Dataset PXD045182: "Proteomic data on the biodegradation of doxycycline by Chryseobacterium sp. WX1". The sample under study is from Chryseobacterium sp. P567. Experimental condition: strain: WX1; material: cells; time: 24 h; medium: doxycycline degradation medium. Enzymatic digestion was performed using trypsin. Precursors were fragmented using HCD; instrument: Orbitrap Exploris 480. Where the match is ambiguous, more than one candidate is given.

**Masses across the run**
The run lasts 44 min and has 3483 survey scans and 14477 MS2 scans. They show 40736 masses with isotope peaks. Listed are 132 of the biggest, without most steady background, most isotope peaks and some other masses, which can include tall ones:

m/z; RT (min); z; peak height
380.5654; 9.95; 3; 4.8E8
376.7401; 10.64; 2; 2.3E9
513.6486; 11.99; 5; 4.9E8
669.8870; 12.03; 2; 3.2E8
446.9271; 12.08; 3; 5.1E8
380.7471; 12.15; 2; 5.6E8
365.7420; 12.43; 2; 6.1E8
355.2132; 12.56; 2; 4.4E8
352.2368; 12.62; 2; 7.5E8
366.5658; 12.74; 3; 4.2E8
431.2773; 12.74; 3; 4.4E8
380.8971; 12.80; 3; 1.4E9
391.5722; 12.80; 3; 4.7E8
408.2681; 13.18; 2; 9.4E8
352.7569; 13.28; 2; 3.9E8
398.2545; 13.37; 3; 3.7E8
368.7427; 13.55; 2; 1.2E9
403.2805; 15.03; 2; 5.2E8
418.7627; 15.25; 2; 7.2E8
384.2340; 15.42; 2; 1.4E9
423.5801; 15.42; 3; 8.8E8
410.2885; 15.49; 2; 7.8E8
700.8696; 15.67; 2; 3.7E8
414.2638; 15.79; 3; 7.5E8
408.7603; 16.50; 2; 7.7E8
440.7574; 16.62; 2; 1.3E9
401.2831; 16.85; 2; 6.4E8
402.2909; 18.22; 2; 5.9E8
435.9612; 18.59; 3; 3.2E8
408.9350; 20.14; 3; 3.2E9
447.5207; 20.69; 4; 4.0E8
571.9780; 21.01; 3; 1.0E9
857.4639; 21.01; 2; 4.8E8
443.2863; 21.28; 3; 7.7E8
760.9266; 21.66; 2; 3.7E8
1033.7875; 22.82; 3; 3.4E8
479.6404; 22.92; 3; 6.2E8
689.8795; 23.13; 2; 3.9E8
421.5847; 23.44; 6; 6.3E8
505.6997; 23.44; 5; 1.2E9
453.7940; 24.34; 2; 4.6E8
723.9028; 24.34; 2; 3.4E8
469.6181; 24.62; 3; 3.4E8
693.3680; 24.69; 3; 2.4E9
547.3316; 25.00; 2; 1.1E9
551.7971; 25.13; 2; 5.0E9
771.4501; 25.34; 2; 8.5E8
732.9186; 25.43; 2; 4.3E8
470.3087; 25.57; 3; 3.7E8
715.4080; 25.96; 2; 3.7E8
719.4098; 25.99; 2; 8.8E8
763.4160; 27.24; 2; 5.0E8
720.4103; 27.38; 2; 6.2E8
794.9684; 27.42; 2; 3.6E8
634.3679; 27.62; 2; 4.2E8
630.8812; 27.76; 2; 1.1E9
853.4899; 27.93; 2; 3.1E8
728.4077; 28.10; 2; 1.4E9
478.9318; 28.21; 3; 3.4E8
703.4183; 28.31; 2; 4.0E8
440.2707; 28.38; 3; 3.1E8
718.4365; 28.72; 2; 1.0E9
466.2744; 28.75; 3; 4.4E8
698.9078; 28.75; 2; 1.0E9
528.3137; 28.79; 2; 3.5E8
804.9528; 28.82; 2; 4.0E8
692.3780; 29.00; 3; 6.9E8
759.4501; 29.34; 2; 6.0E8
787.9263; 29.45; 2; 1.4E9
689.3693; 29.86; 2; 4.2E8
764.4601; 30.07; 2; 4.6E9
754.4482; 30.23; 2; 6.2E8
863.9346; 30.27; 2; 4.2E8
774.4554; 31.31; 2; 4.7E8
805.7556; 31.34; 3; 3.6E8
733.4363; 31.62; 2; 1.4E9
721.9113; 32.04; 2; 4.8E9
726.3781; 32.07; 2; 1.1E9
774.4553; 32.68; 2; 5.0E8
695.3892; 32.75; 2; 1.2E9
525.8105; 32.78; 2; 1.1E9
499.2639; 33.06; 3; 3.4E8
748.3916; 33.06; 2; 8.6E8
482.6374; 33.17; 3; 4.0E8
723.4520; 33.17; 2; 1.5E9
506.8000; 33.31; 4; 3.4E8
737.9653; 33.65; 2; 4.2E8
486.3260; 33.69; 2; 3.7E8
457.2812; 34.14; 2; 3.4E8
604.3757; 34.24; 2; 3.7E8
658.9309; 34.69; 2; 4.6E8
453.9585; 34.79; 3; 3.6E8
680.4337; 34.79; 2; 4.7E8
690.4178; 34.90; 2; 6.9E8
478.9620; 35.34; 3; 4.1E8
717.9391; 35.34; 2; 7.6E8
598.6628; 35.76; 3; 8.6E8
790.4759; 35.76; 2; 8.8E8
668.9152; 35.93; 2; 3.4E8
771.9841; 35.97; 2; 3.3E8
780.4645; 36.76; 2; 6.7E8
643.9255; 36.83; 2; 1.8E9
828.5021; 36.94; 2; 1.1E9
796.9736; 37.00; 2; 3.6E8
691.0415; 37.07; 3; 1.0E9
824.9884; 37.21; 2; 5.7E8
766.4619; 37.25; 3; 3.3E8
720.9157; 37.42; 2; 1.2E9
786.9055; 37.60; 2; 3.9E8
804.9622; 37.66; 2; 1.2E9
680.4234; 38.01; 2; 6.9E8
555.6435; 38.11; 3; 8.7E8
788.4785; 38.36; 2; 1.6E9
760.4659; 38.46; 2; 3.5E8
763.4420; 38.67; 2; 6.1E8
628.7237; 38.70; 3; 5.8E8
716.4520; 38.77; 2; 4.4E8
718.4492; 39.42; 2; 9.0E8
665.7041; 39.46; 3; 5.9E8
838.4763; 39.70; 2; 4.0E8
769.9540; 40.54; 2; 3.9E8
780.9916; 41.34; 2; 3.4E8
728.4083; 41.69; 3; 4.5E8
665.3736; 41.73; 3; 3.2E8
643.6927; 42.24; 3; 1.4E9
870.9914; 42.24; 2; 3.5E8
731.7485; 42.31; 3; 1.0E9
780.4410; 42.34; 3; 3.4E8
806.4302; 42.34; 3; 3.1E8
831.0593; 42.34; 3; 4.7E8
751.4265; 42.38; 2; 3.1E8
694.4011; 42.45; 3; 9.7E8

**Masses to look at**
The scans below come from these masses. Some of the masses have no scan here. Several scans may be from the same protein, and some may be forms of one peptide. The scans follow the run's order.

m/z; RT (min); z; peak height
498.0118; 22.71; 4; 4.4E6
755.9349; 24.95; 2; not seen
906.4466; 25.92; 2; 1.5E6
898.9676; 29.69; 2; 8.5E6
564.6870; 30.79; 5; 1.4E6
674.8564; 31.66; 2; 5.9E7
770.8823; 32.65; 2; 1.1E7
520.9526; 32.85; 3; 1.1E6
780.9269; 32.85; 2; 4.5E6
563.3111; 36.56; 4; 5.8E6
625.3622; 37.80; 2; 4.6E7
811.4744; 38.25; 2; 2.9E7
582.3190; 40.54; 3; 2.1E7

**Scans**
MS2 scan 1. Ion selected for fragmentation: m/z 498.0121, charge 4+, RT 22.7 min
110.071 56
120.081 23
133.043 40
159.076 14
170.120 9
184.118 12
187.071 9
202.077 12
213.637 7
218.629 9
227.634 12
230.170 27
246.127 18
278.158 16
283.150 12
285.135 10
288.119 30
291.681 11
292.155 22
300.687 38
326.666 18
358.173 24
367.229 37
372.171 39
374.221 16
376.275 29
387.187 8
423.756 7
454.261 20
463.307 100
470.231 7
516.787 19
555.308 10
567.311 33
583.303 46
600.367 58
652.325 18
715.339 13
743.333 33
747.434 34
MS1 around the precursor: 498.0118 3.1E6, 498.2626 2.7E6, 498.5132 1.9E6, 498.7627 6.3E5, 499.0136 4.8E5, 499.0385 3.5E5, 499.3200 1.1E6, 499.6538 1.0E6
Fragment assignments: 110.071 imm H, 120.081 imm F, 133.043 imm C(cam), 159.076 TG internal, 184.118 b1^2, 187.071 GE internal, 218.629 b2-H2O^2, 227.634 b2^2, 230.170 tag ion, 283.150 b3-H2O^2, 285.135 FH internal, 288.119 TGE internal, 291.681 y3-H2O^2, 292.155 b3^2, 300.687 y3^2, 367.229 b1, 372.171 b4^2, 374.221 y4^2, 376.275 y1, 387.187 TGEV internal, 423.756 y5^2, 454.261 b2, 463.307 y2, 470.231 b6-H2O^2, 516.787 y7^2, 555.308 a3, 567.311 y8^2, 583.303 b3, 600.367 y3, 715.339 a4, 743.333 b4, 747.434 y4
Proposed peptide: [TMT6plex]-HSEC[Carbamidomethyl]ITGEVFHSK[TMT6plex], almost certain, 99%
Source protein: GTP cyclohydrolase-2 (ribA, A0A411DSF4, Chryseobacterium indologenes)

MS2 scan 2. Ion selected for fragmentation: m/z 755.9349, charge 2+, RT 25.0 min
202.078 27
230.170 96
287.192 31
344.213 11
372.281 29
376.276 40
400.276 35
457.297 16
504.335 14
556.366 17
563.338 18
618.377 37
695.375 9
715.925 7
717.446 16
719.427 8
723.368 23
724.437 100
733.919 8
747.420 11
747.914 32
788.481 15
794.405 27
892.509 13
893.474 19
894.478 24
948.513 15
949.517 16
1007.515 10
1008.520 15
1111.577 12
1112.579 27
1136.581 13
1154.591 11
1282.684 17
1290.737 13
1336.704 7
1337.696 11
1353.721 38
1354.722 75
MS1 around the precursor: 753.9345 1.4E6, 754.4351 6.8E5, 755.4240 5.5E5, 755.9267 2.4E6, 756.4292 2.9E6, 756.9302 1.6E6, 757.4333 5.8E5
Fragment assignments: 230.170 tag ion, 287.192 b1, 372.281 a2, 376.276 y1, 400.276 b2, 504.335 y2, 563.338 b3, 618.377 y3, 695.375 a4, 717.446 y4, 723.368 b4, 747.420 parent-NH3^2, 788.481 y5, 794.405 b5, 893.474 b6, 948.513 y6, 949.517 y6+i, 1007.515 b7, 1111.577 y7
Proposed peptide: [TMT6plex]-GIYC[Carbamidomethyl]AVNQK[TMT6plex], highly likely, 90%
Source protein: Polyphosphate kinase (ppk1, A0AAD1DWA5, Chryseobacterium indologenes)

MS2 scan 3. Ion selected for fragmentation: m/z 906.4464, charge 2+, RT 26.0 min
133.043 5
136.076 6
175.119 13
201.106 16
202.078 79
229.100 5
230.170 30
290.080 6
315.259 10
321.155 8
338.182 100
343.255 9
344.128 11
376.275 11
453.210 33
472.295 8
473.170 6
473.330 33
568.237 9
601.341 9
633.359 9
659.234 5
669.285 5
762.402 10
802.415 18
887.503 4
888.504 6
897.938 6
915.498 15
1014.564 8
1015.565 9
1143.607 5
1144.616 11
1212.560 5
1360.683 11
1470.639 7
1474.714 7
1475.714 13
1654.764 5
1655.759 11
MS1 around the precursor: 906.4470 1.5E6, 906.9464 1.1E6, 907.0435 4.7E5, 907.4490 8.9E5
Fragment assignments: 136.076 imm Y, 175.119 y1, 230.170 tag ion, 315.259 a1, 321.155 y2-NH3, 338.182 y2, 343.255 b1, 453.210 y3, 472.295 b2, 568.237 y4, 601.341 b3, 669.285 y5, 802.415 b5, 887.503 a6, 897.938 parent-NH3^2, 915.498 b6, 1014.564 b7, 1015.565 b7+i, 1143.607 b8, 1474.714 b11
Proposed peptide: [TMT6plex]-IEESNIVETN[Deamidated]DYR, almost certain, 99%
Source protein: ABC transporter ATPase (EG352_13745, A0AAD0Z0R7, Chryseobacterium indologenes)

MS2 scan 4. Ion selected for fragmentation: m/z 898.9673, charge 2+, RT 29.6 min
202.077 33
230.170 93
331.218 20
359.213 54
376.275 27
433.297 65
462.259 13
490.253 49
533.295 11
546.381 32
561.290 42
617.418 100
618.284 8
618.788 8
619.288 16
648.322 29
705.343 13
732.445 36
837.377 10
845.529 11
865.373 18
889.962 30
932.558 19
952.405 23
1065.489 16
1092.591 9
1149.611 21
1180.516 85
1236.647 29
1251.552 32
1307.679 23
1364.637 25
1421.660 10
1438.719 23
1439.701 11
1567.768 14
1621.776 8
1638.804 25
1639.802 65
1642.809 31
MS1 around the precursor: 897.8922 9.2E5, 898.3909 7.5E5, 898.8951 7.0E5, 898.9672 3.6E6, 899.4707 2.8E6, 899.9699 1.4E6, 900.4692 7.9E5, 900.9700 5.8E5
Fragment assignments: 230.170 tag ion, 331.218 a1, 359.213 b1, 376.275 y1, 433.297 y2, 462.259 a2, 490.253 b2, 533.295 a3, 546.381 y3, 561.290 b3, 617.418 y4, 648.322 b4, 705.343 b5, 732.445 y5, 837.377 a6, 845.529 y6, 865.373 b6, 889.962 parent-H2O^2, 932.558 y7, 952.405 b7, 1065.489 b8, 1092.591 y8, 1149.611 y9, 1180.516 b9, 1236.647 y10, 1251.552 b10, 1307.679 y11, 1364.637 b11, 1421.660 b12, 1438.719 y12
Proposed peptide: [TMT6plex]-EMASGC[Carbamidomethyl]SIDALGK[TMT6plex], almost certain, 99%
Source protein: ABC transporter ATPase (EG352_13745, A0AAD0Z0R7, Chryseobacterium indologenes)

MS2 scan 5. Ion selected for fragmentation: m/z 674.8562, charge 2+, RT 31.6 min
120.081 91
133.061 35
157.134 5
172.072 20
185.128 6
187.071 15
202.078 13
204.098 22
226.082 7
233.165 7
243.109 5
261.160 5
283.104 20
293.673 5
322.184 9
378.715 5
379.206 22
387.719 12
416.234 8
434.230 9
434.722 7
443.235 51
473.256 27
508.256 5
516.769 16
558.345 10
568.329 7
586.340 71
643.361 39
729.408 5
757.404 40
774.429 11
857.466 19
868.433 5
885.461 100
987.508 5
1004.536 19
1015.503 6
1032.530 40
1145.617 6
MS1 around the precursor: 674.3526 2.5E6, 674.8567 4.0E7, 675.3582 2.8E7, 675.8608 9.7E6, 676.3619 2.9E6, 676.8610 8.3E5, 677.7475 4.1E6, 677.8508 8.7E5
Fragment assignments: 120.081 imm F, 133.061 y1, 157.134 LA-CO internal, 172.072 GN internal, 185.128 LA internal, 187.071 y2-NH3, 204.098 y2, 233.165 FL-CO internal, 243.109 NQ internal, 261.160 FL internal, 416.234 b2, 473.256 b3, 558.345 a4, 568.329 b4-H2O, 586.340 b4, 643.361 b5, 729.408 a6, 757.404 b6, 857.466 a7, 868.433 b7-NH3, 885.461 b7, 1004.536 a8, 1015.503 b8-NH3, 1032.530 b8, 1145.617 b9
Proposed peptide: [TMT6plex]-GEGLGNQFLAN, almost certain, 99%
Source protein: Ribosome-binding ATPase YchF (ychF, A0A411DMJ1, Chryseobacterium indologenes)

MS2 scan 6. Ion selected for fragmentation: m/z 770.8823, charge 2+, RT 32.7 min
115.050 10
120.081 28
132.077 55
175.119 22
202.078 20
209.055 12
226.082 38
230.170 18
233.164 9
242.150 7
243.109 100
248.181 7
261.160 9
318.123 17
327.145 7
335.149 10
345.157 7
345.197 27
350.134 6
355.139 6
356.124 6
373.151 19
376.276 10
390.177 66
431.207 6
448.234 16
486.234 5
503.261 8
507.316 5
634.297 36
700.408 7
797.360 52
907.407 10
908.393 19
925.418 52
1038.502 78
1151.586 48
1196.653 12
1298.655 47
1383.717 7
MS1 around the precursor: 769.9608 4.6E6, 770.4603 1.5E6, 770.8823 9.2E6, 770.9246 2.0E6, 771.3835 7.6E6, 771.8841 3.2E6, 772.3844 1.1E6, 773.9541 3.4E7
Fragment assignments: 120.081 imm F, 175.119 y1, 226.082 b2-NH3, 233.164 FL-CO internal, 242.150 LQ internal, 243.109 b2, 261.160 FL internal, 318.123 y2-NH3, 335.149 y2, 350.134 YGE internal, 373.151 b3-NH3, 390.177 b3, 431.207 y3-NH3, 448.234 y3, 486.234 b4-NH3, 503.261 b4, 634.297 y5, 797.360 y6, 907.407 y7-H2O, 908.393 y7-NH3, 925.418 y7, 1038.502 y8, 1151.586 y9, 1298.655 y10
Proposed peptide: NQFLLQYGEIC[Carbamidomethyl]R, almost certain, 99%
Source protein: Crp/Fnr family transcriptional regulator (EG352_02905, A0A1Z3W091, Chryseobacterium indologenes)

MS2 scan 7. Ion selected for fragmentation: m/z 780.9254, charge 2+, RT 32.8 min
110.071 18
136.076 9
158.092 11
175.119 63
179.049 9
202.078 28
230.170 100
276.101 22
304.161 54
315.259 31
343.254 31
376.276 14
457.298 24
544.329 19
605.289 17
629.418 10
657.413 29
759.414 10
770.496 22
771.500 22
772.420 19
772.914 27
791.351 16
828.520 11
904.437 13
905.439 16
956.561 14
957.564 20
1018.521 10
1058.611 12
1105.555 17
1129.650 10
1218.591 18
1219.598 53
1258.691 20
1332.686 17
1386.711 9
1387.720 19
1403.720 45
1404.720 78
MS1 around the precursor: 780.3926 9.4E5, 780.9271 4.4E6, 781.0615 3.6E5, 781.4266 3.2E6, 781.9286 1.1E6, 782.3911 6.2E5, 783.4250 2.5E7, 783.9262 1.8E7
Fragment assignments: 158.092 y1-NH3, 175.119 y1, 230.170 tag ion, 304.161 y2, 315.259 a1, 343.254 b1, 457.298 b2, 544.329 b3, 605.289 y5, 629.418 a4, 657.413 b4, 770.496 b5, 791.351 y7, 904.437 y8, 956.561 b7, 1218.591 y11
Proposed peptide: [TMT6plex]-INSLLGETAEER, almost certain, 99%
Source protein: Crp/Fnr family transcriptional regulator (EG352_02905, A0A1Z3W091, Chryseobacterium indologenes)

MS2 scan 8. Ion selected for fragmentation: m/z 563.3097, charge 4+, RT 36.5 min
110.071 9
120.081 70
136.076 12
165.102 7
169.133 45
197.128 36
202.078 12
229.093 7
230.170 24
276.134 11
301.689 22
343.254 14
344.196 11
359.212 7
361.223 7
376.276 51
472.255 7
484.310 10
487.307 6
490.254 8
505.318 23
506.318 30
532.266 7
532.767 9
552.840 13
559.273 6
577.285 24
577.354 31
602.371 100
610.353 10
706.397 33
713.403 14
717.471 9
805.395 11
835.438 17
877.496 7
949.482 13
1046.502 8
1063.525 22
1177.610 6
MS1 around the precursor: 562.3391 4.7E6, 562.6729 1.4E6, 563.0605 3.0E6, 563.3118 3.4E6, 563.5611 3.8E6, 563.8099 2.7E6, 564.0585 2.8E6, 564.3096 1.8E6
Fragment assignments: 120.081 imm F, 136.076 imm Y, 169.133 PV-CO internal, 197.128 PV internal, 229.093 NN internal, 230.170 tag ion, 276.134 FQ internal, 301.689 y3^2, 343.254 b1, 344.196 PVF internal, 376.276 y1, 472.255 PVFQ internal, 487.307 y2-H2O, 505.318 y2, 506.318 b2, 577.354 b3, 602.371 y3, 706.397 b4, 713.403 y4-NH3, 835.438 b5, 877.496 y5, 949.482 b6, 1046.502 b7-NH3, 1063.525 b7
Proposed peptide: [TMT6plex]-IYAEENNIPVFQPEK[TMT6plex] selected as M+1, almost certain, 99%
Source protein: Methionyl-tRNA formyltransferase (fmt, A0A411DK59, Chryseobacterium indologenes)

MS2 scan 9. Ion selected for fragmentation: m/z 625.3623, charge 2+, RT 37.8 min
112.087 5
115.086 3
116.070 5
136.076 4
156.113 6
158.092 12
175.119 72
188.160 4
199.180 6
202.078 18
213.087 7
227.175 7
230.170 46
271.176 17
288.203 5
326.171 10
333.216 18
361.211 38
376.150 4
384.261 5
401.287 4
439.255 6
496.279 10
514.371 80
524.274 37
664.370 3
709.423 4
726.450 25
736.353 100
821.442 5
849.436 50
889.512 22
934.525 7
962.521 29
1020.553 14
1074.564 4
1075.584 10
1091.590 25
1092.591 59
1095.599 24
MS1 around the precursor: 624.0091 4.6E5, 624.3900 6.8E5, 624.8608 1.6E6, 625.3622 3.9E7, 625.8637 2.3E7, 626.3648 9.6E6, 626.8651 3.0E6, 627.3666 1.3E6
Fragment assignments: 112.087 imm R-NH3, 136.076 imm Y, 158.092 y1-NH3, 175.119 y1, 199.180 LL-CO internal, 213.087 PD internal, 227.175 LL internal, 230.170 tag ion, 271.176 y2-NH3, 288.203 y2, 326.171 PDL internal, 333.216 a1, 361.211 b1, 376.150 YPD internal, 384.261 y3-NH3, 401.287 y3, 439.255 PDLL internal, 496.279 a2, 514.371 y4, 524.274 b2, 709.423 y6-NH3, 726.450 y6, 736.353 b4, 821.442 a5, 849.436 b5, 889.512 y7, 934.525 a6, 962.521 b6
Proposed peptide: [TMT6plex]-MYPDLLLR, almost certain, 99%
Source protein: Crp/Fnr family transcriptional regulator (EG352_02905, A0A1Z3W091, Chryseobacterium indologenes)

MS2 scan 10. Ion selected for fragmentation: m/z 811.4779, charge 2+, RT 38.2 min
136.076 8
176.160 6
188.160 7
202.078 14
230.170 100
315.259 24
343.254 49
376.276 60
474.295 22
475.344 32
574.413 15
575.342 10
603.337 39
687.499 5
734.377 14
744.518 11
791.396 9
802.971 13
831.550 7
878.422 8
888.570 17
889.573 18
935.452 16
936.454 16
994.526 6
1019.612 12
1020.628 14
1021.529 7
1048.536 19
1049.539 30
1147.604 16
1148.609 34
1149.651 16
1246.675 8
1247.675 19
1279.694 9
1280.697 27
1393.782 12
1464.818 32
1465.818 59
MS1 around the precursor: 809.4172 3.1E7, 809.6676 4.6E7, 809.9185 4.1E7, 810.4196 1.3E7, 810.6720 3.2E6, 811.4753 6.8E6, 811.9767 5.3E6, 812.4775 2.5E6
Fragment assignments: 230.170 tag ion, 315.259 a1, 343.254 b1, 376.276 y1, 474.295 b2, 475.344 y2, 574.413 y3, 575.342 a3, 603.337 b3, 687.499 y4, 734.377 b4, 744.518 y5, 791.396 b5, 831.550 y6, 888.570 y7, 889.573 y7+i, 935.452 b7, 936.454 b7+i, 1019.612 y8, 1048.536 b8, 1147.604 b9, 1246.675 b10, 1279.694 y10
Proposed peptide: [TMT6plex]-LMEMGSGLVVK[TMT6plex], almost certain, 99%
Source protein: Methionyl-tRNA formyltransferase (fmt, A0A411DK59, Chryseobacterium indologenes)

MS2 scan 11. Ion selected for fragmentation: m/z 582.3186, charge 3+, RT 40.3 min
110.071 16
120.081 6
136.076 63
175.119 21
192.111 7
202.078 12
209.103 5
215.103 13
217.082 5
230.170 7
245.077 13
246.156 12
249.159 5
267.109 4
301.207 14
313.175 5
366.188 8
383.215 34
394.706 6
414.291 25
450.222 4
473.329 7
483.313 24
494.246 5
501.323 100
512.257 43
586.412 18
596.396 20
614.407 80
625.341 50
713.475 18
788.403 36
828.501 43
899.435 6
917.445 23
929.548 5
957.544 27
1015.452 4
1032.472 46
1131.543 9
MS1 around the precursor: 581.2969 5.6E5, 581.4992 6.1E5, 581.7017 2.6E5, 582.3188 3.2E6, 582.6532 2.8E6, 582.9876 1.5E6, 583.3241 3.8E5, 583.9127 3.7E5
Fragment assignments: 110.071 imm H, 136.076 imm Y, 175.119 y1, 192.111 y3^2, 209.103 HA internal, 215.103 VD internal, 217.082 DE-CO internal, 230.170 tag ion, 245.077 DE internal, 246.156 y2, 267.109 EH internal, 301.207 b1, 313.175 y5^2, 366.188 y3-NH3, 383.215 y3, 394.706 y6^2, 414.291 b2, 450.222 y7-H2O^2, 473.329 a3, 483.313 b3-H2O, 494.246 y4-H2O, 501.323 b3, 512.257 y4, 586.412 a4, 596.396 b4-H2O, 614.407 b4, 625.341 y5, 713.475 b5, 788.403 y6, 828.501 b6, 899.435 y7-H2O, 917.445 y7, 929.548 a7, 957.544 b7, 1015.452 y8-NH3, 1032.472 y8, 1131.543 y9
Proposed peptide: [TMT6plex]-AISIVDEYLEHAR, almost certain, 99%
Source protein: Polyphosphate kinase (ppk1, A0AAD1DWA5, Chryseobacterium indologenes)

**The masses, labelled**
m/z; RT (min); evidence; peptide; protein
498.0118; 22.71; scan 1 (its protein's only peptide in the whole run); [TMT6plex]-HSEC[Carbamidomethyl]ITGEVFHSK[TMT6plex]; ribA (rests on one peptide)
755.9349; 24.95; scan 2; [TMT6plex]-GIYC[Carbamidomethyl]AVNQK[TMT6plex]; ppk1
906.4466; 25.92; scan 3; [TMT6plex]-IEESNIVETN[Deamidated]DYR; ABC transporter ATPase (A0AAD0Z0R7)
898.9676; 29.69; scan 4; [TMT6plex]-EMASGC[Carbamidomethyl]SIDALGK[TMT6plex]; ABC transporter ATPase (A0AAD0Z0R7)
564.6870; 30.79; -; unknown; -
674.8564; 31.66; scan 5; [TMT6plex]-GEGLGNQFLAN; ychF
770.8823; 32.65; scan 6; NQFLLQYGEIC[Carbamidomethyl]R; Crp/Fnr family transcriptional regulator (A0A1Z3W091)
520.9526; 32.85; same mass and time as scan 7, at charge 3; [TMT6plex]-INSLLGETAEER; Crp/Fnr family transcriptional regulator (A0A1Z3W091)
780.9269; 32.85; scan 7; [TMT6plex]-INSLLGETAEER; Crp/Fnr family transcriptional regulator (A0A1Z3W091)
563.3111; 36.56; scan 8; [TMT6plex]-IYAEENNIPVFQPEK[TMT6plex] selected as M+1; fmt
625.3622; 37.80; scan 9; [TMT6plex]-MYPDLLLR; Crp/Fnr family transcriptional regulator (A0A1Z3W091)
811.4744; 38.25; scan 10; [TMT6plex]-LMEMGSGLVVK[TMT6plex]; fmt
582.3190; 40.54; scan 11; [TMT6plex]-AISIVDEYLEHAR; ppk1

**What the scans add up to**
- Scans 2 and 11: 2 peptides of Polyphosphate kinase (ppk1, A0AAD1DWA5, Chryseobacterium indologenes). These scans cover residues 569-577 and 585-597 of its 690 residues.
- Scans 3 and 4: 2 peptides of ABC transporter ATPase (EG352_13745, A0AAD0Z0R7, Chryseobacterium indologenes). These scans cover residues 3-15 and 72-84 of its 162 residues.
- Scans 6, 7 and 9: 3 peptides of Crp/Fnr family transcriptional regulator (EG352_02905, A0A1Z3W091, Chryseobacterium indologenes). These scans cover residues 34-45, 139-150 and 157-164 of its 198 residues.
- Scans 8 and 10: 2 peptides of Methionyl-tRNA formyltransferase (fmt, A0A411DK59, Chryseobacterium indologenes). These scans cover residues 53-67 and 170-180 of its 315 residues.